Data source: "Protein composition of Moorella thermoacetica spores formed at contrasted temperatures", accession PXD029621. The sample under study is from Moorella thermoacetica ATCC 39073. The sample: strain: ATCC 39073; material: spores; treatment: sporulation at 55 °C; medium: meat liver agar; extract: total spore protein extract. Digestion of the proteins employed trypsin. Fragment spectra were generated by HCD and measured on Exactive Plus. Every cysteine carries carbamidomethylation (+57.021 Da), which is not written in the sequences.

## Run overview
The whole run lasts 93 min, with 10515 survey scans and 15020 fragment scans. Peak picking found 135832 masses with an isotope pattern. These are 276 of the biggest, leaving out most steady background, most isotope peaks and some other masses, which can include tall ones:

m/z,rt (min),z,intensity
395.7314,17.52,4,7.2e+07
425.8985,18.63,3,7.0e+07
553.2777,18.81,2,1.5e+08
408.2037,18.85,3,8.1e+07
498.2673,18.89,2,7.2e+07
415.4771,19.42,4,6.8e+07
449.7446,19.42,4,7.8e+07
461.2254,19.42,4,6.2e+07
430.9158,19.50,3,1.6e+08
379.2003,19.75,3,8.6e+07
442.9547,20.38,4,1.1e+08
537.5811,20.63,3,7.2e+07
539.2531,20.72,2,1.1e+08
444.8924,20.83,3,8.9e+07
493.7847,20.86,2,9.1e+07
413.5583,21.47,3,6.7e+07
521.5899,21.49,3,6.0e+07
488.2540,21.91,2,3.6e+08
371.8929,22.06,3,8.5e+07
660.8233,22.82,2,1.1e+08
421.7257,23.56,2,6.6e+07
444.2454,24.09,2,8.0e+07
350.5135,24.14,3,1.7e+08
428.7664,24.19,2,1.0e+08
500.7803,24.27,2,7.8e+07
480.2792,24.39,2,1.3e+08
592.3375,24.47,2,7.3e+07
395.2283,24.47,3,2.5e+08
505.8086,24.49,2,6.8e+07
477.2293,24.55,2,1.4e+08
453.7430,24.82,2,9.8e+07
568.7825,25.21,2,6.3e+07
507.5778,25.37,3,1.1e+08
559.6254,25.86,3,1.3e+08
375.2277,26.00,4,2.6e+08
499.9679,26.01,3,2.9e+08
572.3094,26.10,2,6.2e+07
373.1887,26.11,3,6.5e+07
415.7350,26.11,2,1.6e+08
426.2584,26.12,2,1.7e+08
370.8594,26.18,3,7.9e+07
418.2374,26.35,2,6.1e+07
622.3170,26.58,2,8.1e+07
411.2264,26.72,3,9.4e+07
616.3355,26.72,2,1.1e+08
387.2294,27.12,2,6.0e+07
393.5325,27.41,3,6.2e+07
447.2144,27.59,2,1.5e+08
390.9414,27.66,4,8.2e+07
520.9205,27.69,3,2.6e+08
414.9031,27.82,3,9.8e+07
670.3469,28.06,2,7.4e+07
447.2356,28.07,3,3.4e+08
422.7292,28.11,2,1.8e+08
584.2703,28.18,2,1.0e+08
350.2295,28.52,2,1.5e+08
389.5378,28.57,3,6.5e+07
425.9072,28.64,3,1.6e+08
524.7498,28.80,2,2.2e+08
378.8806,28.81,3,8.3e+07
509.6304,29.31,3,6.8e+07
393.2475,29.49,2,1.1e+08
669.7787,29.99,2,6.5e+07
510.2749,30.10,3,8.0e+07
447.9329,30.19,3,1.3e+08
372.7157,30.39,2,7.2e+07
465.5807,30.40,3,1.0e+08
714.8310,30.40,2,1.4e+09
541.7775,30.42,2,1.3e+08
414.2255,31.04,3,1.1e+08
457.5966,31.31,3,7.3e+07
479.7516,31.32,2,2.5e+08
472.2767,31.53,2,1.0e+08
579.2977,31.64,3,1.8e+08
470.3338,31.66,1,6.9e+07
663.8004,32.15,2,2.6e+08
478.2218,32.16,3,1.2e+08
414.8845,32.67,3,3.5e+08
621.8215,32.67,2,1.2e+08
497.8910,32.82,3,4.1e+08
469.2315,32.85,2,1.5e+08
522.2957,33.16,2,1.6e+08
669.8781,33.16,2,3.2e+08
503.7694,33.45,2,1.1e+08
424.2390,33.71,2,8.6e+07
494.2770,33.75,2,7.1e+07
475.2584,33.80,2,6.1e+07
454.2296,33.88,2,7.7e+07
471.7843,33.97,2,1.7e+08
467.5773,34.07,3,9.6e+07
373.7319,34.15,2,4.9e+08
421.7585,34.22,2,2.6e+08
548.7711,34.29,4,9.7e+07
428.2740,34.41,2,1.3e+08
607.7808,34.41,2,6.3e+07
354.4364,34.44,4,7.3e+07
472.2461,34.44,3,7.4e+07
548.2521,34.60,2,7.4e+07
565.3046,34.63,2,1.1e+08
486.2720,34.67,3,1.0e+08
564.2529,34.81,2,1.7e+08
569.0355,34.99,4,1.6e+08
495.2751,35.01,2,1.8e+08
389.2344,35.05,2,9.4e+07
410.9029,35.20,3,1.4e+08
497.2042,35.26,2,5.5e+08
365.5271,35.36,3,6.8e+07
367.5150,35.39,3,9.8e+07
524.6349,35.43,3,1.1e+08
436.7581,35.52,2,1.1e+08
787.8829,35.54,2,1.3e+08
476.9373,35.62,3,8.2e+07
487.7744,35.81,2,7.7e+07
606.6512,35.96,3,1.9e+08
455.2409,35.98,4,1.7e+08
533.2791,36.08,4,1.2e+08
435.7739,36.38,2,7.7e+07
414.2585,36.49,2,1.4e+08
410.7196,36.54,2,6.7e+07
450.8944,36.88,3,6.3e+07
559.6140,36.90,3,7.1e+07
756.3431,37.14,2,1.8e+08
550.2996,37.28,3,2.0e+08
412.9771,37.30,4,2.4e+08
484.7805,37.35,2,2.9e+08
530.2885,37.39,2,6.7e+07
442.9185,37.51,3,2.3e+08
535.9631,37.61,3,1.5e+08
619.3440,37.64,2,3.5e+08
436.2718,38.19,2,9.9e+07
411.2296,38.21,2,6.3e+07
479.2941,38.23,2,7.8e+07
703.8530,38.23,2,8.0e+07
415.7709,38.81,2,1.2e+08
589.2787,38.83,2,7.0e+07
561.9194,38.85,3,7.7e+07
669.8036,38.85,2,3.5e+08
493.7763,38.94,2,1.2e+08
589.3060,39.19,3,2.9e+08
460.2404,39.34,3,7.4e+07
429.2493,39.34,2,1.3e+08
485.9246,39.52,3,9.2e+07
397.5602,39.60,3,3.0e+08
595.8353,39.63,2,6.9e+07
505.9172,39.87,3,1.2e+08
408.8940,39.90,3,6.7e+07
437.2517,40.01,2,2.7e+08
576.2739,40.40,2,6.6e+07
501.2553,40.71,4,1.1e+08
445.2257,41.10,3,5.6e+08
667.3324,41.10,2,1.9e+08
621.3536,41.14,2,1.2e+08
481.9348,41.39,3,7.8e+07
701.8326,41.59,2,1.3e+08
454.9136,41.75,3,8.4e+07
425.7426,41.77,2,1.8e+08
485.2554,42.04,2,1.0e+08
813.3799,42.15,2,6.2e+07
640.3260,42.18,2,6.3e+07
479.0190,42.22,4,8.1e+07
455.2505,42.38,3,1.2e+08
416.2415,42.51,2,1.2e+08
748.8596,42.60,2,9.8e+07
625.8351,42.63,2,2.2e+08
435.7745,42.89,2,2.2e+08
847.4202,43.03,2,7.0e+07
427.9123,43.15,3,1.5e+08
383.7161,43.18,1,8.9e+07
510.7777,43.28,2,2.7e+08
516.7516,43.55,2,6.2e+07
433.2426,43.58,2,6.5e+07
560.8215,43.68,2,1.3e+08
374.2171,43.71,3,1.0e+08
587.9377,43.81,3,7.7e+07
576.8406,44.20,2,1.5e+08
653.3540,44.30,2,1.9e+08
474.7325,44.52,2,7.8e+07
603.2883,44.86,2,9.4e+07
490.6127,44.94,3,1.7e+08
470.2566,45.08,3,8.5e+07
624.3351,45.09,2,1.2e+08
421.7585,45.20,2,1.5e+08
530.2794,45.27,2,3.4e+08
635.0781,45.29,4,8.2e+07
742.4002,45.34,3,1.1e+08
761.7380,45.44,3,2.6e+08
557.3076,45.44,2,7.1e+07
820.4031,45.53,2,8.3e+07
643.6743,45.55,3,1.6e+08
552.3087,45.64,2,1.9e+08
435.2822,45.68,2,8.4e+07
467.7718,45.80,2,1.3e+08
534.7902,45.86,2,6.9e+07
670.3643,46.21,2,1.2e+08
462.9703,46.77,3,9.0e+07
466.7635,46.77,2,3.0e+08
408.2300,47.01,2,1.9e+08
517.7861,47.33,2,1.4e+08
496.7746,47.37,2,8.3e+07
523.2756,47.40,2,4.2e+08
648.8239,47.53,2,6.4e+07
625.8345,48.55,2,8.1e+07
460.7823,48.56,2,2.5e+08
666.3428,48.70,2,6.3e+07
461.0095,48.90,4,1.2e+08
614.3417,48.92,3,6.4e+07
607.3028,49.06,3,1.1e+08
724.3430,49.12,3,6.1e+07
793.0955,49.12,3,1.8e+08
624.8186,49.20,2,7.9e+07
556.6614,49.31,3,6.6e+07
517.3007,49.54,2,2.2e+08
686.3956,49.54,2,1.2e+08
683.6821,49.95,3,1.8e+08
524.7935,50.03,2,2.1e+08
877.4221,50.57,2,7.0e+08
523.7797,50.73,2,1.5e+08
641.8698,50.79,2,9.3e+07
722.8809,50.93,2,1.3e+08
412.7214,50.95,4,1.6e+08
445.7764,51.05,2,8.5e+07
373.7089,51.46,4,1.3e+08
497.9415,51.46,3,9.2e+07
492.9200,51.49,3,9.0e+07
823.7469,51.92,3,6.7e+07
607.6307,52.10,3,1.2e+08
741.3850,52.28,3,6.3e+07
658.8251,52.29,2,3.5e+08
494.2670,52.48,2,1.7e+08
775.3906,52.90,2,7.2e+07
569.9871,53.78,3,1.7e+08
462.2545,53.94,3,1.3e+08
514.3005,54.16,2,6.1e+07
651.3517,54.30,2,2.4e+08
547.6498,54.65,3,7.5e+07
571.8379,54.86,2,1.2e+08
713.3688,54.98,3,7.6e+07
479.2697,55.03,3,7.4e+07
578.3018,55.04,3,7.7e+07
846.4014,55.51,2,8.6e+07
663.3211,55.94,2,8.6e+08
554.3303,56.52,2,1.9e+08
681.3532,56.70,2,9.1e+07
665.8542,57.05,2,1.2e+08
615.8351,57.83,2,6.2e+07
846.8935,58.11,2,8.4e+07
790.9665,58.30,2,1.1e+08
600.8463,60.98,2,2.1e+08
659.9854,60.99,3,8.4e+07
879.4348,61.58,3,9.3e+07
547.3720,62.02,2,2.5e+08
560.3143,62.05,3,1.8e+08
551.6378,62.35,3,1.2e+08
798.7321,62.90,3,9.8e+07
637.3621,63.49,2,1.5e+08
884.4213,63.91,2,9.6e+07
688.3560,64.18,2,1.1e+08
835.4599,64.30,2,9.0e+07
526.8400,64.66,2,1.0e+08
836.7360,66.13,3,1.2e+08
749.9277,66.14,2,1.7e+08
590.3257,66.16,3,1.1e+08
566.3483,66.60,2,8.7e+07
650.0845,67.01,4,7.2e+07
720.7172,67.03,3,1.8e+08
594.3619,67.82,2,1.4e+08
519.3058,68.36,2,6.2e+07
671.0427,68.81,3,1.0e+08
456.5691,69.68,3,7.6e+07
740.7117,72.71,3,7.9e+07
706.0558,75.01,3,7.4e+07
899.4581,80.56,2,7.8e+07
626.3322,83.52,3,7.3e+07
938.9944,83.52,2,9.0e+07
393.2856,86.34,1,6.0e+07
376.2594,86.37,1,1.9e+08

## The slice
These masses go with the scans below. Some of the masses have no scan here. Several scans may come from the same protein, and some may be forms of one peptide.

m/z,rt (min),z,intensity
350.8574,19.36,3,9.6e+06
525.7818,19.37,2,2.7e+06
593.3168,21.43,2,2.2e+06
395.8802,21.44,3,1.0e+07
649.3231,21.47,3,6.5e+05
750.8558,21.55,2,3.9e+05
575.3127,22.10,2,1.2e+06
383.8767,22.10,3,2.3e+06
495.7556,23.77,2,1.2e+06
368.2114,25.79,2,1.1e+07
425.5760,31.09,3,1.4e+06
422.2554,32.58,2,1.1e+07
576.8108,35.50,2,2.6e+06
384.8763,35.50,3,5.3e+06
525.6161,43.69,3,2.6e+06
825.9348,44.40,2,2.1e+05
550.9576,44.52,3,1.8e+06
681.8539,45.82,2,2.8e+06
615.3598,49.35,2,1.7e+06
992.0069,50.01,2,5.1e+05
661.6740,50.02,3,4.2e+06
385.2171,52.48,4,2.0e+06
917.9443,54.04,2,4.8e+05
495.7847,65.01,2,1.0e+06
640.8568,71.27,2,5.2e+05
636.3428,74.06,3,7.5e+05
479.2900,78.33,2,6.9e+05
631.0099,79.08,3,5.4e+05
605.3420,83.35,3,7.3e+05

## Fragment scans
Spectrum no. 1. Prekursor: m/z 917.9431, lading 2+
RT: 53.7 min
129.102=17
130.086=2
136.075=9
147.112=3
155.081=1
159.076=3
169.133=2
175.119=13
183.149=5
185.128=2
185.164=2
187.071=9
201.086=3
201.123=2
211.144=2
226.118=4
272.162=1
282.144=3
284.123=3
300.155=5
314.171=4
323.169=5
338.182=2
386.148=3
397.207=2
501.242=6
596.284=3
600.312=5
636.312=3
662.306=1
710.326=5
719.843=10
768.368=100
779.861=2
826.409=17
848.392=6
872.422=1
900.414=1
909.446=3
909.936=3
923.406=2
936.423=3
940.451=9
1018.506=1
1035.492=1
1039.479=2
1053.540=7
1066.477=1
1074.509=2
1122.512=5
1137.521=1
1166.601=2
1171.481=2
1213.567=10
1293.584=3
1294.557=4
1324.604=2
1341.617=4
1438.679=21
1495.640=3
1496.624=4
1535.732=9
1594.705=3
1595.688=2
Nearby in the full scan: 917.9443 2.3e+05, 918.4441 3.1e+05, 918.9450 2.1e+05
Matched peaks: 136.075 -> imm Y, 159.076 -> a2, 175.119 -> y1, 183.149 -> int LP-CO, 187.071 -> b2, 211.144 -> int LP, 226.118 -> int PQ, 272.162 -> a3, 282.144 -> b3-H2O, 300.155 -> b3, 323.169 -> int PPQ, 338.182 -> y2, 386.148 -> int PQC, 397.207 -> b4, 501.242 -> y3, 596.284 -> int PPQCL, 600.312 -> y4, 662.306 -> y10-H2O++, 710.326 -> int PPQCLN, 719.843 -> y11++, 768.368 -> y12++, 826.409 -> y6, 940.451 -> y7, 1053.540 -> y8, 1213.567 -> y9, 1324.604 -> y10-NH3, 1341.617 -> y10, 1438.679 -> y11, 1535.732 -> y12
Proposed sequence: GELPPQCLNPEVYYR (almost certain)
Source protein: D-isomer specific 2-hydroxyacid dehydrogenase, NAD-binding protein (Moth_1954, Q2RH37)

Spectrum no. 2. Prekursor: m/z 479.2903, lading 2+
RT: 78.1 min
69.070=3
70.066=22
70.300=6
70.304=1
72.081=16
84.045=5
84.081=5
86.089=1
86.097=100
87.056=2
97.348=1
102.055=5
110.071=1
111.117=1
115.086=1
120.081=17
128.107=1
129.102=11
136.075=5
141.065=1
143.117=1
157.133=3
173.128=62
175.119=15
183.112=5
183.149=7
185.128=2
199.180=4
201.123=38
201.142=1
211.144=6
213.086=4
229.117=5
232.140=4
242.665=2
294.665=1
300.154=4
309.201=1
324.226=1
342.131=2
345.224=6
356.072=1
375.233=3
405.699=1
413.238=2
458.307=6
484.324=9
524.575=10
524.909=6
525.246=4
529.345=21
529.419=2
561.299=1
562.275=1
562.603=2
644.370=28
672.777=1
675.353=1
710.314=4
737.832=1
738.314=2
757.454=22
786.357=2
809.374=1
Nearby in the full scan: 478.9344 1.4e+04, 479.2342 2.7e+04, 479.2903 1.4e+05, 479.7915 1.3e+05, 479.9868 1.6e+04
Matched peaks: 86.097 -> imm L/I, 157.133 -> int AL-CO, 173.128 -> a2, 175.119 -> y1, 183.112 -> b2-H2O, 185.128 -> int AL, 201.123 -> b2, 229.117 -> int LD, 232.140 -> y2, 300.154 -> int LDA, 345.224 -> y3, 413.238 -> int LLDA, 458.307 -> y4, 529.345 -> y5, 644.370 -> y6, 757.454 -> y7
Proposed sequence: SLLDALLGR (almost certain)
Source protein: Uncharacterized protein (Moth_0715, Q2RKK6)

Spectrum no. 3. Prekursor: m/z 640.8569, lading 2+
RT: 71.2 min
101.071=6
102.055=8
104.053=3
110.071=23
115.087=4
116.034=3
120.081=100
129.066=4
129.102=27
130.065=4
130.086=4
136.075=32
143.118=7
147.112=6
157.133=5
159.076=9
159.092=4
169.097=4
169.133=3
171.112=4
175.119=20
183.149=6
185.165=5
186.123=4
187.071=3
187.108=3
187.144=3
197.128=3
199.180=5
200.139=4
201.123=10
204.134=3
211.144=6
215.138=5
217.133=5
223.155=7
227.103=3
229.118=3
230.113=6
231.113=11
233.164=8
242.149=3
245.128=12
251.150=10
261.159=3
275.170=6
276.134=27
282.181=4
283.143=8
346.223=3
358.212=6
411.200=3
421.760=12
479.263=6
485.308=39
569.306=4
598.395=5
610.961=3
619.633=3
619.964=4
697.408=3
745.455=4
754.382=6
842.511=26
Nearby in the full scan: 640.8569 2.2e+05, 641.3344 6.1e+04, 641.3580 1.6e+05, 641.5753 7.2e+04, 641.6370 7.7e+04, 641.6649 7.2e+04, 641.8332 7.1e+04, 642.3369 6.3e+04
Matched peaks: 101.071 -> a2, 120.081 -> imm F, 129.066 -> b2, 129.102 -> y1-H2O, 130.086 -> y1-NH3, 136.075 -> imm Y, 147.112 -> y1, 183.149 -> int IP-CO, 186.123 -> y2-H2O, 187.108 -> y2-NH3, 204.134 -> y2, 211.144 -> int IP, 217.133 -> int PF-CO, 233.164 -> int FI-CO, 242.149 -> int LAG, 245.128 -> int PF, 261.159 -> int FI, 275.170 -> y3, 276.134 -> b3, 282.181 -> int PLA, 358.212 -> int PFI, 421.760 -> y8++, 485.308 -> y5, 598.395 -> y6, 745.455 -> y7, 842.511 -> y8
Proposed sequence: GAFYPFIPLAGK (almost certain)
Source protein: Uncharacterized protein (Moth_0715, Q2RKK6)

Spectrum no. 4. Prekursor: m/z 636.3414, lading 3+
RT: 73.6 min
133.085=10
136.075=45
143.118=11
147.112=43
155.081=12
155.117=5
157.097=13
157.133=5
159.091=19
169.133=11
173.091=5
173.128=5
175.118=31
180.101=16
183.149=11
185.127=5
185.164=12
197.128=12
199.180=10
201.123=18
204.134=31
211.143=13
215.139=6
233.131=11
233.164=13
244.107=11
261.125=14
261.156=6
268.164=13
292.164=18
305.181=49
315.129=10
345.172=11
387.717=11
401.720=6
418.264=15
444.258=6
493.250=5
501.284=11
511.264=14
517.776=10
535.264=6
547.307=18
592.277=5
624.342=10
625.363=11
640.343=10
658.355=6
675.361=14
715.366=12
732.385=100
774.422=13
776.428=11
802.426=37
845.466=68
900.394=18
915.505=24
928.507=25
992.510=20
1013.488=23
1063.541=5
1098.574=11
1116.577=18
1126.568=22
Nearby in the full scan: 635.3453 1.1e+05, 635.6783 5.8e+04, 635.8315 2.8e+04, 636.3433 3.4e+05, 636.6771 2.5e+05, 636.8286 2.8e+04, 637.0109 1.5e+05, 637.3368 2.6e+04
Matched peaks: 136.075 -> imm Y, 147.112 -> y1, 155.081 -> int GP, 159.091 -> imm W, 183.149 -> int PL-CO, 197.128 -> int IT-H2O, 201.123 -> y4-NH3++, 204.134 -> y2, 211.143 -> int PL, 215.139 -> int IT, 233.131 -> int LM[Oxidation]-CO, 244.107 -> int GW, 261.125 -> int LM[Oxidation], 268.164 -> int GPL, 292.164 -> b2, 305.181 -> y3, 315.129 -> int GQE, 345.172 -> b6++, 401.720 -> b7++, 418.264 -> y4, 535.264 -> b4, 547.307 -> y5, 675.361 -> y6, 715.366 -> y7-NH3, 732.385 -> y7, 774.422 -> a7, 802.426 -> b7, 845.466 -> y8, 915.505 -> b8, 928.507 -> y9-CH4SO, 992.510 -> y9
Proposed sequence: YKGWGPLLM[Oxidation]LGQEITGK (almost certain)
Source protein: D-isomer specific 2-hydroxyacid dehydrogenase, NAD-binding protein (Moth_1954, Q2RH37)

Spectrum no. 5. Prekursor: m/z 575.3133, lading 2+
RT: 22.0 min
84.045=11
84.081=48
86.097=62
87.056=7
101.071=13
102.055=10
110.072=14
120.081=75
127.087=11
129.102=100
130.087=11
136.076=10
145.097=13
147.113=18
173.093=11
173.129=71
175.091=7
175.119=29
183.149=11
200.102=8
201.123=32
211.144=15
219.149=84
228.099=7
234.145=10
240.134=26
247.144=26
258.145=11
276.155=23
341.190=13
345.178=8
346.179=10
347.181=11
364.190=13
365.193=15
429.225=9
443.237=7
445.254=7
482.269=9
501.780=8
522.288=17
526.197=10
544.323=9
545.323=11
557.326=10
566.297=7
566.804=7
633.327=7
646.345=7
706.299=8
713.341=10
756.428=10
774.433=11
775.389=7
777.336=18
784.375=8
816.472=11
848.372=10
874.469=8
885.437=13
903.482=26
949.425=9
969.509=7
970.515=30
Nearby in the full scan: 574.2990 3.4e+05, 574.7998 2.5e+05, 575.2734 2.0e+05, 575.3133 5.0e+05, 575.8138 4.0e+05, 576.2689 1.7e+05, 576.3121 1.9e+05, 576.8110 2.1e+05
Matched peaks: 84.045 -> imm E-H2O, 84.081 -> imm K-NH3, 86.097 -> imm L/I, 101.071 -> imm Q, 102.055 -> imm E, 120.081 -> imm F, 219.149 -> a2, 247.144 -> b2, 258.145 -> y2-H2O, 276.155 -> y2, 365.193 -> b6-NH3++, 429.225 -> b7-NH3++, 443.237 -> y7-H2O++, 501.780 -> b8++, 566.297 -> p-H2O++, 566.804 -> p-NH3++, 633.327 -> b5, 646.345 -> y5, 756.428 -> y6-H2O, 774.433 -> y6, 874.469 -> b7, 903.482 -> y7
Proposed sequence: FVEKELQKE (almost certain)
Source protein: Transcriptional regulator, GntR family (Moth_2304, Q2RG48)

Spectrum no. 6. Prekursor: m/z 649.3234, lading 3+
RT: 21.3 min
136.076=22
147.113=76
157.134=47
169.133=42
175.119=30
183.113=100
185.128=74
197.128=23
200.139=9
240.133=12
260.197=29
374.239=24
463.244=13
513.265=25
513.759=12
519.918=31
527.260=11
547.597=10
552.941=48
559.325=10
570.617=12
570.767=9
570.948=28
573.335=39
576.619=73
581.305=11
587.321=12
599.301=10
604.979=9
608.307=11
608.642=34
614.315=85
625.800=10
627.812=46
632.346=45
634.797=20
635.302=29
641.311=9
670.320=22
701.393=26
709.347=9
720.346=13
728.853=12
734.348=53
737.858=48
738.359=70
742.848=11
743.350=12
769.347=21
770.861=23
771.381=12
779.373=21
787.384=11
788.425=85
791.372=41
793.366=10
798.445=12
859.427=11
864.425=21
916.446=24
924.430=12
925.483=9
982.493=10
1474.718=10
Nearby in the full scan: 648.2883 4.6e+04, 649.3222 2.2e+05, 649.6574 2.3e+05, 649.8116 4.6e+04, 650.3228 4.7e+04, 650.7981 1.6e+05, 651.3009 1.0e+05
Matched peaks: nothing assigned
Proposed sequence: no confident match

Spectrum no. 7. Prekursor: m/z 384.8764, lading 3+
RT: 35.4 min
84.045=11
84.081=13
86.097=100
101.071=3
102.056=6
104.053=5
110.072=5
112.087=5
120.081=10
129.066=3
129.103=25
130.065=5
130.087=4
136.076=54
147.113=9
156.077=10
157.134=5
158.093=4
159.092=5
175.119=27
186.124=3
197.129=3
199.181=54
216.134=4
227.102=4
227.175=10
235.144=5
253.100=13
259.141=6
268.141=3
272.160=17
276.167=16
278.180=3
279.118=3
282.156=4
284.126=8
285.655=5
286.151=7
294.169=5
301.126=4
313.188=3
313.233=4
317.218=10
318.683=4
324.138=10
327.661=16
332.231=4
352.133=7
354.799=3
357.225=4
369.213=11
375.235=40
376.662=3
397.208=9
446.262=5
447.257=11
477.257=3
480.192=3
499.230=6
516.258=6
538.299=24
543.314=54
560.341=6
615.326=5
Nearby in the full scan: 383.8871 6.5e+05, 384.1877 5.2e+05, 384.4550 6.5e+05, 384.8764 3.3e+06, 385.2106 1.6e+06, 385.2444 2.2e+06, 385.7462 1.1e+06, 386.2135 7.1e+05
Matched peaks: 84.081 -> imm K-NH3, 112.087 -> imm R-NH3, 136.076 -> imm Y, 158.093 -> y1-NH3, 159.092 -> imm W, 175.119 -> y1, 216.134 -> b2, 259.141 -> y2-NH3, 276.167 -> y2, 357.225 -> y3-H2O, 375.235 -> y3, 499.230 -> b4-NH3, 516.258 -> b4, 538.299 -> y4, 615.326 -> b5
Proposed sequence: SKWNVYVTR (almost certain)
Source protein: D-isomer specific 2-hydroxyacid dehydrogenase, NAD-binding protein (Moth_1954, Q2RH37)

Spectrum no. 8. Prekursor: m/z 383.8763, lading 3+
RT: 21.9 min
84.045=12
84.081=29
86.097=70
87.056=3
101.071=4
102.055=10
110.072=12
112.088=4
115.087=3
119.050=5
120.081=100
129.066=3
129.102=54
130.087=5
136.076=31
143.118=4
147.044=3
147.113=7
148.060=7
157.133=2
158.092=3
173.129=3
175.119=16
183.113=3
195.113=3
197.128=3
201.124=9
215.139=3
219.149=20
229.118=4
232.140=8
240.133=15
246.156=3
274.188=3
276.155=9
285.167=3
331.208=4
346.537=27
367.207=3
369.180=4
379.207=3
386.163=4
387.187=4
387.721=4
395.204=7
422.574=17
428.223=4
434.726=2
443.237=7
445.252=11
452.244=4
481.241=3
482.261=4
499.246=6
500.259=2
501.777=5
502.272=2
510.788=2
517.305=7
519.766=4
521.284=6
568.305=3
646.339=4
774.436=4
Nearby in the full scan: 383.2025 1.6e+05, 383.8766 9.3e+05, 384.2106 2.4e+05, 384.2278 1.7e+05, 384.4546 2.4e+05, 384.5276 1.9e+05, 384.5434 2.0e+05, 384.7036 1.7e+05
Same neutral mass as scan 5, in a different charge state and at about the same time. Shared peaks include scan 5's y2, y5 and y6.
Matched peaks: 84.045 -> imm E-H2O, 84.081 -> imm K-NH3, 86.097 -> imm L/I, 101.071 -> imm Q, 102.055 -> imm E, 120.081 -> imm F, 148.060 -> y1, 219.149 -> a2, 276.155 -> y2, 379.207 -> y6-NH3++, 387.187 -> y3-NH3, 387.721 -> y6++, 443.237 -> y7-H2O++, 452.244 -> y7++, 517.305 -> y4, 646.339 -> y5, 774.436 -> y6
Proposed sequence: FVEKELQKE (almost certain)
Source protein: Transcriptional regulator, GntR family (Moth_2304, Q2RG48)

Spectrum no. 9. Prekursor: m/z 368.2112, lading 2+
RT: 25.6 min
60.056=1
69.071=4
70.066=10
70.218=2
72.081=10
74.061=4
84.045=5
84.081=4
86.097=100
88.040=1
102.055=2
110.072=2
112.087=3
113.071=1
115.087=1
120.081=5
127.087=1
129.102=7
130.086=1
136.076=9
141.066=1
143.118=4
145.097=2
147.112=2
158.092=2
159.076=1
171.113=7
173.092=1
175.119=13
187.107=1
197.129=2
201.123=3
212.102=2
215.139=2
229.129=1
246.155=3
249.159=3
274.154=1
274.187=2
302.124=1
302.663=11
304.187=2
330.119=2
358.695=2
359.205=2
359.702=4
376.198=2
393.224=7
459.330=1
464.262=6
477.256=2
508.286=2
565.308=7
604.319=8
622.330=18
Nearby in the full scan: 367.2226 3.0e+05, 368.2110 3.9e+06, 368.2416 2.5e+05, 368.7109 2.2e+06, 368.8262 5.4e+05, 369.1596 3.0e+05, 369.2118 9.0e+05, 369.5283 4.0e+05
Matched peaks: 74.061 -> imm T, 86.097 -> imm L/I, 112.087 -> imm R-NH3, 120.081 -> imm F, 141.066 -> int GT-H2O, 143.118 -> a2, 145.097 -> int TA-CO, 158.092 -> y1-NH3, 159.076 -> int GT, 171.113 -> b2, 173.092 -> int TA, 175.119 -> y1, 229.129 -> y2-NH3, 246.155 -> y2, 274.154 -> y5-H2O++, 302.663 -> y6-H2O++, 359.205 -> p-H2O++, 376.198 -> y3-NH3, 393.224 -> y3, 464.262 -> y4, 565.308 -> y5, 604.319 -> y6-H2O, 622.330 -> y6
Proposed sequence: IGTAFAR (almost certain)
Source protein: D-isomer specific 2-hydroxyacid dehydrogenase, NAD-binding protein (Moth_1954, Q2RH37)

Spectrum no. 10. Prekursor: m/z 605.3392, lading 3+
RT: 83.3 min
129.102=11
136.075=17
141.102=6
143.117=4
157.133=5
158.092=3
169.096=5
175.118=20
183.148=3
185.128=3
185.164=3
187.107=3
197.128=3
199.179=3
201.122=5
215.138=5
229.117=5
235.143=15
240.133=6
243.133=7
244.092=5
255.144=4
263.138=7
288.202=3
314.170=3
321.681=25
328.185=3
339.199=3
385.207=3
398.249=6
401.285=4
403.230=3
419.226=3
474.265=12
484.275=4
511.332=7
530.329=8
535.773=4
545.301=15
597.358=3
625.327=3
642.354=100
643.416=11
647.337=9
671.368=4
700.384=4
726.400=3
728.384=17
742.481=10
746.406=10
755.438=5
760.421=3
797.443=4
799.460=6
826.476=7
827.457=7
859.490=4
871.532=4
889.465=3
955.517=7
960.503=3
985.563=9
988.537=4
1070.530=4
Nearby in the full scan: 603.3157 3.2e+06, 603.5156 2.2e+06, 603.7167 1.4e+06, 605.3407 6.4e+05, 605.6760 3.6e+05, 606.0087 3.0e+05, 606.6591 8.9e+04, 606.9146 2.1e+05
Matched peaks: 136.075 -> imm Y, 141.102 -> int PA-CO, 157.133 -> int AI-CO, 158.092 -> y1-NH3, 169.096 -> int PA, 175.118 -> y1, 185.128 -> int AI, 201.122 -> int VE-CO, 215.138 -> int IE-CO, 229.117 -> int VE, 235.143 -> a2, 240.133 -> int PAA, 243.133 -> int IE, 263.138 -> b2, 314.170 -> int IEA, 321.681 -> y6++, 328.185 -> int VVE, 339.199 -> int PAAV, 385.207 -> int GVVE, 403.230 -> y3, 419.226 -> b4, 474.265 -> y4, 545.301 -> y5, 625.327 -> y6-NH3, 642.354 -> y6, 647.337 -> b6, 746.406 -> b7, 755.438 -> y7, 826.476 -> y8, 859.490 -> b8, 955.517 -> y9, 988.537 -> b9
Proposed sequence: YVGVVEVIEAIPAAVER (almost certain)
Source protein: tetrahydrofolate synthase (Moth_0533, Q2RL26)

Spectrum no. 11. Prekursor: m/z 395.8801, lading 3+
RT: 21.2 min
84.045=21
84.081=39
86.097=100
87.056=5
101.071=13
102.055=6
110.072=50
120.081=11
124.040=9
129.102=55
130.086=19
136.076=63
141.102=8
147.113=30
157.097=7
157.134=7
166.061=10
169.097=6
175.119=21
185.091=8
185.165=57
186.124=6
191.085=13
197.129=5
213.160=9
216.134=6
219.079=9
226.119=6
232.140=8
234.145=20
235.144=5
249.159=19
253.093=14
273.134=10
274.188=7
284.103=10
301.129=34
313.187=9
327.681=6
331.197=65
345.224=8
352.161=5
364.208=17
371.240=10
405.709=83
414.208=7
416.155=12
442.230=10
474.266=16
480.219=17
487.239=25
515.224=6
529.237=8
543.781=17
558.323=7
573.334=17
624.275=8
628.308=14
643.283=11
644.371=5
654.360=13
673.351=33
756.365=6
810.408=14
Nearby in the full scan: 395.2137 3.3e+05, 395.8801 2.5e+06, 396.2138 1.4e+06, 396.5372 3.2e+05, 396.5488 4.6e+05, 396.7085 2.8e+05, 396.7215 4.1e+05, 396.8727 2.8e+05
Matched peaks: 84.045 -> imm Q-NH3, 84.081 -> imm K-NH3, 86.097 -> imm L/I, 101.071 -> imm Q, 110.072 -> imm H, 129.102 -> y1-H2O, 130.086 -> y1-NH3, 136.076 -> imm Y, 147.113 -> y1, 157.097 -> y3-H2O++, 185.091 -> int PS, 185.165 -> a2, 213.160 -> b2, 216.134 -> y2-H2O, 226.119 -> int QP, 234.145 -> y2, 253.093 -> int HD, 273.134 -> int YH-CO, 301.129 -> int YH, 313.187 -> y3-H2O, 331.197 -> y3, 352.161 -> int HDV, 405.709 -> y7++, 416.155 -> int YHD, 442.230 -> y4-NH3, 480.219 -> int HDVQ, 487.239 -> y8++, 515.224 -> int YHDV, 529.237 -> int LYHD, 543.781 -> y9++, 558.323 -> y5, 628.308 -> b5, 673.351 -> y6, 810.408 -> y7
Proposed sequence: VLYHDVQPSK (almost certain)
Source protein: D-isomer specific 2-hydroxyacid dehydrogenase, NAD-binding protein (Moth_1954, Q2RH37)

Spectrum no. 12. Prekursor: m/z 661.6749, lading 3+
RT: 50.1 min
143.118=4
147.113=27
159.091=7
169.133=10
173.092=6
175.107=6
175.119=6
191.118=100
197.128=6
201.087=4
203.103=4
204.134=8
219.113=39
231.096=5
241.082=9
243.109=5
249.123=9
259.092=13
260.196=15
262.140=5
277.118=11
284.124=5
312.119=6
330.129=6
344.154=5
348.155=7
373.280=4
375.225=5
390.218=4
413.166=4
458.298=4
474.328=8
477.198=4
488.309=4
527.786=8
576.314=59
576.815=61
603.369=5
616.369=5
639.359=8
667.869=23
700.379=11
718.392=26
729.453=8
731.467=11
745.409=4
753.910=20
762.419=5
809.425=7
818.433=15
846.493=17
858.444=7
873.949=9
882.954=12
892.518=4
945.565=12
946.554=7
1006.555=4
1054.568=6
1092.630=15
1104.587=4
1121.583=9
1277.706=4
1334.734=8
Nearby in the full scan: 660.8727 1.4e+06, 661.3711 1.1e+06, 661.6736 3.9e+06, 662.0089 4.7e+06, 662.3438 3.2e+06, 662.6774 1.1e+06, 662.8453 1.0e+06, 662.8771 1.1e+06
Matched peaks: 147.113 -> y1, 173.092 -> int AT, 191.118 -> a2, 201.087 -> int EA, 203.103 -> int ET-CO, 219.113 -> b2, 231.096 -> int ET, 241.082 -> int EE-H2O, 243.109 -> int GGQ, 249.123 -> int FE-CO, 259.092 -> int EE, 260.196 -> y2, 277.118 -> int FE, 312.119 -> int EEA-H2O, 330.129 -> int EEA, 344.154 -> int TGGQ, 348.155 -> b3, 373.280 -> y3, 474.328 -> y4, 477.198 -> b4, 603.369 -> y5, 639.359 -> y11++, 667.869 -> y12++, 718.392 -> y13++, 731.467 -> y6, 753.910 -> y14++, 809.425 -> y15-H2O++, 818.433 -> y15++, 846.493 -> y7, 873.949 -> y16-H2O++, 882.954 -> y16++, 945.565 -> y8, 1092.630 -> y9, 1277.706 -> y11, 1334.734 -> y12
Proposed sequence: AFEEATGGQFVDKETLLK (almost certain)
Source protein: D-isomer specific 2-hydroxyacid dehydrogenase, NAD-binding protein (Moth_1954, Q2RH37)

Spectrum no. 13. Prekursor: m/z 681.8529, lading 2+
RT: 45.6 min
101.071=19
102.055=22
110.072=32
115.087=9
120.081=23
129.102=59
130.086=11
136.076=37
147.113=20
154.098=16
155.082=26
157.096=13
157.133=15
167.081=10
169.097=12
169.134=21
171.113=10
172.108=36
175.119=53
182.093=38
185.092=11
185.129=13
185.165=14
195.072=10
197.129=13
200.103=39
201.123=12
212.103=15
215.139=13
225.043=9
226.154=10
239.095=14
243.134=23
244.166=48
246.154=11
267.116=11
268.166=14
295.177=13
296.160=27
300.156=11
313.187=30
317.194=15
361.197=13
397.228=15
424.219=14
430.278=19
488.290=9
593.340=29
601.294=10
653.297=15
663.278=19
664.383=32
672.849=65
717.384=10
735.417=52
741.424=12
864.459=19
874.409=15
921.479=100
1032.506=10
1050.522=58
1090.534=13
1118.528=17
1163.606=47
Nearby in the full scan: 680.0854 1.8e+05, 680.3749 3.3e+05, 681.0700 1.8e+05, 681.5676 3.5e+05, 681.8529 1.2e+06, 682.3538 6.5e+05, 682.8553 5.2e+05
Matched peaks: 101.071 -> a1, 102.055 -> imm E, 136.076 -> imm Y, 157.133 -> int AL-CO, 172.108 -> a2, 175.119 -> y1, 182.093 -> b2-H2O, 185.129 -> int AL, 200.103 -> b2, 215.139 -> int LE-CO, 243.134 -> int LE, 246.154 -> y2, 295.177 -> b3-H2O, 296.160 -> b3-NH3, 300.156 -> int LEG, 313.187 -> b3, 317.194 -> y3, 424.219 -> b4-H2O, 430.278 -> y4, 593.340 -> y5, 664.383 -> y6, 672.849 -> p-H2O++, 735.417 -> y7, 864.459 -> y8, 921.479 -> y9, 1032.506 -> y10-H2O, 1050.522 -> y10, 1163.606 -> y11
Proposed sequence: QALEGEAAYLAAR (almost certain)
Source protein: Transcriptional regulator, GntR family (Moth_2304, Q2RG48)

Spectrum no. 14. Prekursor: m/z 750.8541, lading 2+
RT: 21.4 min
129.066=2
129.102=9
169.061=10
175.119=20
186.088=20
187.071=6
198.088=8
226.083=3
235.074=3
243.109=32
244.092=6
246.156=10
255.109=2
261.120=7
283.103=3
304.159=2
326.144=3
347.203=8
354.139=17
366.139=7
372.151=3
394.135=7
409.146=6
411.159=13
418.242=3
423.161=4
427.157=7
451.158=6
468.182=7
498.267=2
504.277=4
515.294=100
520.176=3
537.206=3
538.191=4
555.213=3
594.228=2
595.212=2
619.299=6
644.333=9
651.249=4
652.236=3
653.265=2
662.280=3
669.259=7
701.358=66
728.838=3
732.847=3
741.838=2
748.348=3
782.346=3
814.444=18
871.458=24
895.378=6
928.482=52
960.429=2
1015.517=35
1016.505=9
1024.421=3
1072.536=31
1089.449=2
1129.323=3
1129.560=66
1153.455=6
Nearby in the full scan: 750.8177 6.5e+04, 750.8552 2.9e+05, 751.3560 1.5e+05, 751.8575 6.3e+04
Matched peaks: 169.061 -> b2-H2O, 175.119 -> y1, 186.088 -> int GQ, 187.071 -> b2, 226.083 -> b3-H2O, 243.109 -> int GGQ, 244.092 -> b3, 246.156 -> y2, 347.203 -> y3, 354.139 -> b4-H2O, 372.151 -> b4, 411.159 -> b5-H2O, 418.242 -> y4, 468.182 -> b6-H2O, 498.267 -> y5-NH3, 515.294 -> y5, 555.213 -> b7-H2O, 644.333 -> y6, 669.259 -> b9-H2O, 701.358 -> y7, 782.346 -> b10-H2O, 814.444 -> y8, 871.458 -> y9, 928.482 -> y10, 1015.517 -> y11, 1072.536 -> y12, 1129.560 -> y13
Proposed sequence: EGGQGGSGGLGEPATAR (almost certain)
Source protein: Ribosomal RNA small subunit methyltransferase I (rsmI, Q2RMF4)

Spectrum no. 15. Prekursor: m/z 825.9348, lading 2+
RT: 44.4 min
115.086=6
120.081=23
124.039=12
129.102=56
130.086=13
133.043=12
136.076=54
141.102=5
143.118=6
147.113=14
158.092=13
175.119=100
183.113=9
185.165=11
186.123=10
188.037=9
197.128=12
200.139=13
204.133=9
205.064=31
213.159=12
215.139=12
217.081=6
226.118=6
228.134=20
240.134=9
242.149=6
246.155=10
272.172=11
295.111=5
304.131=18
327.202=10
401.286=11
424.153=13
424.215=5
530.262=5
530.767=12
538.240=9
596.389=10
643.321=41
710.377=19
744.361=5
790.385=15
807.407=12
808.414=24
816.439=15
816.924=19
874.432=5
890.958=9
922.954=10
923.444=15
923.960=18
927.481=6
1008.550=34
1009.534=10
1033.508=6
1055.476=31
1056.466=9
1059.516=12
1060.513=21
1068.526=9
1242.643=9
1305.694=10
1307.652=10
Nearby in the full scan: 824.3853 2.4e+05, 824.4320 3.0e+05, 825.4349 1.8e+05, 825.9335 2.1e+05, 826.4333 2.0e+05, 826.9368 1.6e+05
Matched peaks: 120.081 -> imm F, 136.076 -> imm Y, 158.092 -> y1-NH3, 175.119 -> y1, 185.165 -> int VL-CO, 200.139 -> a3, 213.159 -> int VL, 228.134 -> b3, 246.155 -> y2, 327.202 -> b4, 596.389 -> b6, 643.321 -> y5, 816.924 -> p-H2O++, 1008.550 -> b10, 1055.476 -> y9, 1242.643 -> b12
Proposed sequence: AGVVLRPAEDSFYAR (almost certain)
Source protein: Uncharacterized protein (Moth_0715, Q2RKK6)

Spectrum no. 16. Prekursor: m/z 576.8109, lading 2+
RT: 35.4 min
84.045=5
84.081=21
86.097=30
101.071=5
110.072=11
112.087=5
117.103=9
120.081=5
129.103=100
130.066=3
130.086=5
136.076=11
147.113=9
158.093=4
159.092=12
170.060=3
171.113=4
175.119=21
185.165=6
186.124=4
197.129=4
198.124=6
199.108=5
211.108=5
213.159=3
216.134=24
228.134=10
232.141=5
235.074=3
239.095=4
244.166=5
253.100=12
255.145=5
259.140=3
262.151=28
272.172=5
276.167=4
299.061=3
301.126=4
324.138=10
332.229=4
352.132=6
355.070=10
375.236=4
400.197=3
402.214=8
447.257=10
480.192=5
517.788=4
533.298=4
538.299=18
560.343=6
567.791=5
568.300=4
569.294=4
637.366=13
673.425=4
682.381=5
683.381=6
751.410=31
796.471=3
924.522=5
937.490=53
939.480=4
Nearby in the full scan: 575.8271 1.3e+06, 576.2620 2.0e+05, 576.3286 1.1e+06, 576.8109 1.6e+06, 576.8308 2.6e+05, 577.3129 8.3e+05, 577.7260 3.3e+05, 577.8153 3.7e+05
Same neutral mass as scan 7, at another charge and at about the same time. Recurring here: that scan's b2, y1, y2, y3 and y4.
Matched peaks: 84.081 -> imm K-NH3, 112.087 -> imm R-NH3, 136.076 -> imm Y, 158.093 -> y1-NH3, 159.092 -> imm W, 175.119 -> y1, 198.124 -> b2-H2O, 199.108 -> b2-NH3, 216.134 -> b2, 259.140 -> y2-NH3, 276.167 -> y2, 375.236 -> y3, 400.197 -> int WNV, 402.214 -> b3, 533.298 -> y8++, 538.299 -> y4, 568.300 -> p-NH3++, 637.366 -> y5, 751.410 -> y6, 937.490 -> y7
Proposed sequence: SKWNVYVTR (almost certain)
Source protein: D-isomer specific 2-hydroxyacid dehydrogenase, NAD-binding protein (Moth_1954, Q2RH37)

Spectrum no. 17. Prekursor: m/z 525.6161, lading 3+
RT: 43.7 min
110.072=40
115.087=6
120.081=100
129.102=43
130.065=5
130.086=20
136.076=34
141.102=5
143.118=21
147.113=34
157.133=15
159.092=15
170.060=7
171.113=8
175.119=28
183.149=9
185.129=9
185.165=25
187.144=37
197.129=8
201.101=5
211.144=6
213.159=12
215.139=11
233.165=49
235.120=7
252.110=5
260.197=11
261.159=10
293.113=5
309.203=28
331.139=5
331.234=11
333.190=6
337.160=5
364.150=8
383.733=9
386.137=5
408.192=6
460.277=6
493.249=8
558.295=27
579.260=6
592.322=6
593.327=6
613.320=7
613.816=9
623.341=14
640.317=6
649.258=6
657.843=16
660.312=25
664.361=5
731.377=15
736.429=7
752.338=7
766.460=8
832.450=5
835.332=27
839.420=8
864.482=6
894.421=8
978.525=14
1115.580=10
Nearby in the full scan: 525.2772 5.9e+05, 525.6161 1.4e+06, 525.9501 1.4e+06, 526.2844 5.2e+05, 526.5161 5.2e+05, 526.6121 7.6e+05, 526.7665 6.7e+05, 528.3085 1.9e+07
Matched peaks: 110.072 -> imm H, 120.081 -> imm F, 129.102 -> y1-H2O, 130.086 -> y1-NH3, 136.076 -> imm Y, 147.113 -> y1, 157.133 -> int AI-CO, 185.129 -> int AI, 233.165 -> a2, 252.110 -> int HN, 260.197 -> y2, 261.159 -> b2, 293.113 -> int YE, 331.234 -> y3, 337.160 -> int AQH, 364.150 -> int YEA, 460.277 -> y4, 493.249 -> int HNQI, 613.320 -> y10-H2O++, 613.816 -> y10-NH3++, 623.341 -> y5, 657.843 -> y11++, 731.377 -> y12++, 736.429 -> y6, 839.420 -> b7, 864.482 -> y7, 978.525 -> y8
Proposed sequence: LFAQHNQIYEAIK (almost certain)
Source protein: Transcriptional regulator, GntR family (Moth_2304, Q2RG48)

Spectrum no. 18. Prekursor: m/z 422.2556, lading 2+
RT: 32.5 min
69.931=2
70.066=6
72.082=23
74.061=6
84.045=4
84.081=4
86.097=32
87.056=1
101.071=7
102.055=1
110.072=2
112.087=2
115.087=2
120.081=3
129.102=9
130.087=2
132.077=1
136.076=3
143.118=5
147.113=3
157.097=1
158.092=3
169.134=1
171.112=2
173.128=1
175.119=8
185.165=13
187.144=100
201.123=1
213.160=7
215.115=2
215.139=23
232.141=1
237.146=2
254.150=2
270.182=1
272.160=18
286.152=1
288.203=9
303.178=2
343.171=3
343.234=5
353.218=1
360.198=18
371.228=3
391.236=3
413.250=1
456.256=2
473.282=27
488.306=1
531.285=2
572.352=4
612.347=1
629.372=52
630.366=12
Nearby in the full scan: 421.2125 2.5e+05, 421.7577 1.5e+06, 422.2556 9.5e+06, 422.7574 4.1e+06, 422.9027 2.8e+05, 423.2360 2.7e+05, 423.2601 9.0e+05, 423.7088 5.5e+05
Matched peaks: 72.082 -> imm V, 74.061 -> a1, 86.097 -> imm L/I, 112.087 -> imm R-NH3, 129.102 -> int GV-CO, 143.118 -> int LG-CO, 157.097 -> int GV, 158.092 -> y1-NH3, 171.112 -> int LG, 175.119 -> y1, 185.165 -> int VI-CO, 187.144 -> a2, 213.160 -> int VI, 215.115 -> y2-NH3, 215.139 -> b2, 232.141 -> y2, 237.146 -> y5++, 254.150 -> b3-H2O, 270.182 -> int LGV, 272.160 -> b3, 286.152 -> y3-NH3, 303.178 -> y3, 343.171 -> y4-NH3, 343.234 -> a4, 353.218 -> b4-H2O, 360.198 -> y4, 371.228 -> b4, 413.250 -> p-H2O++, 456.256 -> y5-NH3, 473.282 -> y5, 572.352 -> y6, 612.347 -> y7-NH3, 629.372 -> y7
Proposed sequence: TLGVIGAGR (almost certain)
Source protein: D-isomer specific 2-hydroxyacid dehydrogenase, NAD-binding protein (Moth_1954, Q2RH37)

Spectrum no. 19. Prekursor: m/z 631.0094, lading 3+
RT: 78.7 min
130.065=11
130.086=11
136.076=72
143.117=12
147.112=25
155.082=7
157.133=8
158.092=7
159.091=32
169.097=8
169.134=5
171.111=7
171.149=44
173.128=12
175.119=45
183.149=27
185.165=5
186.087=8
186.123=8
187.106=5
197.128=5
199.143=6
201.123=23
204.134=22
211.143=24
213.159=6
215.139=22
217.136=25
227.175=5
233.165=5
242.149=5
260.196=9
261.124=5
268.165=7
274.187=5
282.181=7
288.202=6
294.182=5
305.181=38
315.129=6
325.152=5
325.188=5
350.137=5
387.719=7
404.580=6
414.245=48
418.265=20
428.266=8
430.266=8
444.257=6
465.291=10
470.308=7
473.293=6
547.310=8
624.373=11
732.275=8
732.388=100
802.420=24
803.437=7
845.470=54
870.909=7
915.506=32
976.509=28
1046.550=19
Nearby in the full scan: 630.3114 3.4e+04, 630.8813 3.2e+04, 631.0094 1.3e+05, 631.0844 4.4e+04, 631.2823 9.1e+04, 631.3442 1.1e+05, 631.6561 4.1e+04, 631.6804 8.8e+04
Relative to scan 4, the neutral mass is about 16.00 Da lighter. Shared peaks include scan 4's b8, y1, y2, y3, y4, y5, y7 and y8. Moved by the same mass: scan 4's y9 to 976.509.
Matched peaks: 130.086 -> y1-NH3, 136.076 -> imm Y, 143.117 -> int LG-CO, 147.112 -> y1, 155.082 -> int GP, 158.092 -> int GQ-CO, 159.091 -> imm W, 171.111 -> int LG, 183.149 -> int PL-CO, 186.087 -> int GQ, 186.123 -> y2-H2O, 187.106 -> y2-NH3, 197.128 -> int IT-H2O, 201.123 -> y4-NH3++, 204.134 -> y2, 211.143 -> int PL, 215.139 -> int IT, 227.175 -> int LL, 268.165 -> int GPL, 305.181 -> y3, 315.129 -> int GQE, 418.265 -> y4, 547.310 -> y5, 732.388 -> y7, 802.420 -> b7, 845.470 -> y8, 915.506 -> b8, 976.509 -> y9, 1046.550 -> b9
Proposed sequence: YKGWGPLLMLGQEITGK (almost certain)
Source protein: D-isomer specific 2-hydroxyacid dehydrogenase, NAD-binding protein (Moth_1954, Q2RH37)

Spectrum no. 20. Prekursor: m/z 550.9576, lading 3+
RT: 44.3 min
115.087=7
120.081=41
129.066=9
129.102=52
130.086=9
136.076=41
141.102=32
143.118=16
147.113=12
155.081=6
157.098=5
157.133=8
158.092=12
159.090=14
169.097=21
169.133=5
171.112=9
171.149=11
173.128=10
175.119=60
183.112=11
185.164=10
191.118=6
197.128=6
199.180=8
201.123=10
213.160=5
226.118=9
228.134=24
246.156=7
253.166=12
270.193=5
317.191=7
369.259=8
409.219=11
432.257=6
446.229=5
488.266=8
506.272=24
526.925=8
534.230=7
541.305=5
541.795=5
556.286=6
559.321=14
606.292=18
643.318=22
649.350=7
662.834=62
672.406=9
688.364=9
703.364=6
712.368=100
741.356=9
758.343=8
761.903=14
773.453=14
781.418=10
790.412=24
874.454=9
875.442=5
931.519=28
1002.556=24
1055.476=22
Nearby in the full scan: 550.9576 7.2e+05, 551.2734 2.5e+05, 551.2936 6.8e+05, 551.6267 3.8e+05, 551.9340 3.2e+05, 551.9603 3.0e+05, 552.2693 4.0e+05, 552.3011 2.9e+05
The same neutral mass as scan 15, at another charge and at about the same time. The peaks in common include scan 15's b3, y1, y2, y5 and y9.
Matched peaks: 120.081 -> imm F, 129.066 -> b2, 129.102 -> int GV-CO, 136.076 -> imm Y, 141.102 -> int PA-CO, 157.098 -> int GV, 158.092 -> y1-NH3, 169.097 -> int PA, 175.119 -> y1, 185.164 -> int VL-CO, 213.160 -> int VL, 228.134 -> b3, 246.156 -> y2, 270.193 -> int LR, 369.259 -> int VLR, 409.219 -> y3, 556.286 -> y4, 606.292 -> y10++, 643.318 -> y5, 662.834 -> y11++, 703.364 -> b13++, 712.368 -> y12++, 758.343 -> y6, 761.903 -> y13++, 790.412 -> y14++, 1055.476 -> y9
Proposed sequence: AGVVLRPAEDSFYAR (almost certain)
Source protein: Uncharacterized protein (Moth_0715, Q2RKK6)

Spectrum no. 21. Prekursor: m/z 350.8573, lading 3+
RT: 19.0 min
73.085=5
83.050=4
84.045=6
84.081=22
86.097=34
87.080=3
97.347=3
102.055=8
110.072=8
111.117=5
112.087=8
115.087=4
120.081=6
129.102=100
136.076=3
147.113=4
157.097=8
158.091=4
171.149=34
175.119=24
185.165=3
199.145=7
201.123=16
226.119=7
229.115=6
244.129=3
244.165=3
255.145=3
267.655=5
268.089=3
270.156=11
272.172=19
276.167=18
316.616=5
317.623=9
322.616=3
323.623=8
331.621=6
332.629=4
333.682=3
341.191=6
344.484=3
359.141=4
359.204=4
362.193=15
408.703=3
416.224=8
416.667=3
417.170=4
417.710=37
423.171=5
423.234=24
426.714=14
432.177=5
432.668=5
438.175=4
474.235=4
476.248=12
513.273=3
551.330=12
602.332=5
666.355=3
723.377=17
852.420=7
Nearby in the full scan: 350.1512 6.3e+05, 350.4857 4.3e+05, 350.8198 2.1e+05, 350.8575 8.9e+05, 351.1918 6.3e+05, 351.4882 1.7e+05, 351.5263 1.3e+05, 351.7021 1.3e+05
Matched peaks: 84.045 -> imm E-H2O, 84.081 -> imm K-NH3, 102.055 -> imm E, 112.087 -> imm R-NH3, 120.081 -> imm F, 158.091 -> y1-NH3, 171.149 -> a2, 175.119 -> y1, 199.145 -> b2, 267.655 -> y4-NH3++, 276.167 -> y2, 333.682 -> y5++, 362.193 -> y6++, 417.710 -> y7-H2O++, 423.234 -> y3, 426.714 -> y7++, 476.248 -> y8++, 551.330 -> y4, 666.355 -> y5, 723.377 -> y6, 852.420 -> y7
Proposed sequence: VVEGDKFTR (almost certain)
Source protein: D-isomer specific 2-hydroxyacid dehydrogenase, NAD-binding protein (Moth_1954, Q2RH37)

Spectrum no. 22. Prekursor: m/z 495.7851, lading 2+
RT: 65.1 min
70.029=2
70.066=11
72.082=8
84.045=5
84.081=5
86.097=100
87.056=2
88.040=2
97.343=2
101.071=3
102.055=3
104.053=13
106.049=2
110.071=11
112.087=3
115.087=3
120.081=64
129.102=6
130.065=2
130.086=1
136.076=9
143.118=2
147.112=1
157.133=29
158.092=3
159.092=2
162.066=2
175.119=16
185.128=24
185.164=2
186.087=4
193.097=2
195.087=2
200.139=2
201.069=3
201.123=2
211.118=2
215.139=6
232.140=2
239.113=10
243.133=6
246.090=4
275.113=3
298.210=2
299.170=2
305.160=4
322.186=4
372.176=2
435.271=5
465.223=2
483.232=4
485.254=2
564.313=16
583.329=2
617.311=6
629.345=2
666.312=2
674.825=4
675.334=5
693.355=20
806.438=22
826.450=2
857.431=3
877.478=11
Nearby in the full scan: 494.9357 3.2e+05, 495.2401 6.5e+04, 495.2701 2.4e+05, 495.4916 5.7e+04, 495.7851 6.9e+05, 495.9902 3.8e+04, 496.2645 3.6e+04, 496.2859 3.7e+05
Matched peaks: 84.045 -> imm E-H2O, 86.097 -> imm L/I, 102.055 -> imm E, 112.087 -> imm R-NH3, 120.081 -> imm F, 157.133 -> a2, 158.092 -> y1-NH3, 175.119 -> y1, 185.128 -> b2, 215.139 -> int LE-CO, 243.133 -> int LE, 298.210 -> b3, 305.160 -> y2-NH3, 322.186 -> y2, 372.176 -> int LEE, 435.271 -> y3, 564.313 -> y4, 693.355 -> y5, 806.438 -> y6, 877.478 -> y7
Proposed sequence: LALEEIFR (almost certain)
Source protein: tetrahydrofolate synthase (Moth_0533, Q2RL26)

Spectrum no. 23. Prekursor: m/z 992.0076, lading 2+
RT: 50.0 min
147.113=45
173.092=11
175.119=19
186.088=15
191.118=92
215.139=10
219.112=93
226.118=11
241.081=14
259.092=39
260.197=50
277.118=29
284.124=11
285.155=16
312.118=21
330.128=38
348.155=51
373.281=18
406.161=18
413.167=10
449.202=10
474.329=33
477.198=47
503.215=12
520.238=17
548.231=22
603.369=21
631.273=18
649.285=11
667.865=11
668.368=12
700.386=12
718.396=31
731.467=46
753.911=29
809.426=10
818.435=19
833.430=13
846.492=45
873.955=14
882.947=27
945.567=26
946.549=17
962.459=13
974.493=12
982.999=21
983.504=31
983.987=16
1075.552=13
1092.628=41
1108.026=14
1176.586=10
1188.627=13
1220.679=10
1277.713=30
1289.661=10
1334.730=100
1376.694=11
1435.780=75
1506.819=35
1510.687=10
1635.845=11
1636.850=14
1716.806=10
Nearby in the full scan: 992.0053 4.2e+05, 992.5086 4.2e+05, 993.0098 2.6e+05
Same neutral mass as scan 12, in a different charge state and at about the same time. The peaks in common include that scan's y9, y11, y12, y12++, y13++, y14++, y15++ and y16++.
Matched peaks: 147.113 -> y1, 173.092 -> int AT, 186.088 -> int GQ, 191.118 -> a2, 215.139 -> int TL, 219.112 -> b2, 241.081 -> int EE-H2O, 259.092 -> int EE, 260.197 -> y2, 277.118 -> int FE, 312.118 -> int EEA-H2O, 330.128 -> int EEA, 348.155 -> b3, 373.281 -> y3, 406.161 -> int FEE, 449.202 -> a4, 474.329 -> y4, 477.198 -> b4, 520.238 -> a5, 548.231 -> b5, 603.369 -> y5, 631.273 -> b6-H2O, 649.285 -> b6, 667.865 -> y12++, 668.368 -> y12++ isotope, 718.396 -> y13++, 731.467 -> y6, 753.911 -> y14++, 809.426 -> y15-H2O++, 818.435 -> y15++, 846.492 -> y7, 873.955 -> y16-H2O++, 882.947 -> y16++, 945.567 -> y8, 982.999 -> p-H2O++, 983.504 -> p-NH3++, 1092.628 -> y9, 1220.679 -> y10, 1277.713 -> y11, 1334.730 -> y12, 1435.780 -> y13, 1506.819 -> y14, 1635.845 -> y15, 1636.850 -> y15 isotope
Proposed sequence: AFEEATGGQFVDKETLLK (almost certain)
Source protein: D-isomer specific 2-hydroxyacid dehydrogenase, NAD-binding protein (Moth_1954, Q2RH37)

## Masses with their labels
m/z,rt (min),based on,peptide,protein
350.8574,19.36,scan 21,VVEGDKFTR,"D-isomer specific 2-hydroxyacid dehydrogenase, NAD-binding protein (Q2RH37)"
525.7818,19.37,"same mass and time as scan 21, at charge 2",VVEGDKFTR,"D-isomer specific 2-hydroxyacid dehydrogenase, NAD-binding protein (Q2RH37)"
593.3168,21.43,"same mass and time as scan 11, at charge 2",VLYHDVQPSK,"D-isomer specific 2-hydroxyacid dehydrogenase, NAD-binding protein (Q2RH37)"
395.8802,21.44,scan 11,VLYHDVQPSK,"D-isomer specific 2-hydroxyacid dehydrogenase, NAD-binding protein (Q2RH37)"
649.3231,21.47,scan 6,unknown,-
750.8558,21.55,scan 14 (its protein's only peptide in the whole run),EGGQGGSGGLGEPATAR,rsmI (rests on one peptide)
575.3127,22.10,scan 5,FVEKELQKE,"Transcriptional regulator, GntR family (Q2RG48)"
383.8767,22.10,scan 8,FVEKELQKE,"Transcriptional regulator, GntR family (Q2RG48)"
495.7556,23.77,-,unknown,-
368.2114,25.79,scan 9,IGTAFAR,"D-isomer specific 2-hydroxyacid dehydrogenase, NAD-binding protein (Q2RH37)"
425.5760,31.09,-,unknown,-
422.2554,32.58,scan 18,TLGVIGAGR,"D-isomer specific 2-hydroxyacid dehydrogenase, NAD-binding protein (Q2RH37)"
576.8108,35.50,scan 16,SKWNVYVTR,"D-isomer specific 2-hydroxyacid dehydrogenase, NAD-binding protein (Q2RH37)"
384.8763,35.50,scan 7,SKWNVYVTR,"D-isomer specific 2-hydroxyacid dehydrogenase, NAD-binding protein (Q2RH37)"
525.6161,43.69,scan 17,LFAQHNQIYEAIK,"Transcriptional regulator, GntR family (Q2RG48)"
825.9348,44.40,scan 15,AGVVLRPAEDSFYAR,Uncharacterized protein (Q2RKK6)
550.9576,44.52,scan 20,AGVVLRPAEDSFYAR,Uncharacterized protein (Q2RKK6)
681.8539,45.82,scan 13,QALEGEAAYLAAR,"Transcriptional regulator, GntR family (Q2RG48)"
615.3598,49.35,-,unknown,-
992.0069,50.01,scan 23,AFEEATGGQFVDKETLLK,"D-isomer specific 2-hydroxyacid dehydrogenase, NAD-binding protein (Q2RH37)"
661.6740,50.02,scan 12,AFEEATGGQFVDKETLLK,"D-isomer specific 2-hydroxyacid dehydrogenase, NAD-binding protein (Q2RH37)"
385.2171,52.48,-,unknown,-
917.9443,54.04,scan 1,GELPPQCLNPEVYYR,"D-isomer specific 2-hydroxyacid dehydrogenase, NAD-binding protein (Q2RH37)"
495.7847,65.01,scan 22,LALEEIFR,tetrahydrofolate synthase (Q2RL26)
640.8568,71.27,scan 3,GAFYPFIPLAGK,Uncharacterized protein (Q2RKK6)
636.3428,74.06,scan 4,YKGWGPLLM[Oxidation]LGQEITGK,"D-isomer specific 2-hydroxyacid dehydrogenase, NAD-binding protein (Q2RH37)"
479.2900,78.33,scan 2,SLLDALLGR,Uncharacterized protein (Q2RKK6)
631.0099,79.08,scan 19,YKGWGPLLMLGQEITGK,"D-isomer specific 2-hydroxyacid dehydrogenase, NAD-binding protein (Q2RH37)"
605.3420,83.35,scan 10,YVGVVEVIEAIPAAVER,tetrahydrofolate synthase (Q2RL26)

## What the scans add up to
- Scans 1, 4, 7, 9, 11, 12, 16, 18, 19, 21 and 23: 8 peptides of D-isomer specific 2-hydroxyacid dehydrogenase, NAD-binding protein (Moth_1954, Q2RH37). These scans cover residues 2-10, 120-128, 132-164, 173-200 and 311-325 of its 329 residues.
- Scans 2, 3, 15 and 20: 3 peptides of Uncharacterized protein (Moth_0715, Q2RKK6). These scans cover residues 2-10, 43-57 and 142-153 of its 190 residues.
- Scans 5, 8, 13 and 17: 3 peptides of Transcriptional regulator, GntR family (Moth_2304, Q2RG48). These scans cover residues 105-117, 196-208 and 225-233 of its 233 residues.
- Scans 10 and 22: 2 peptides of tetrahydrofolate synthase (Moth_0533, Q2RL26). These scans cover residues 326-333 and 386-402 of its 440 residues.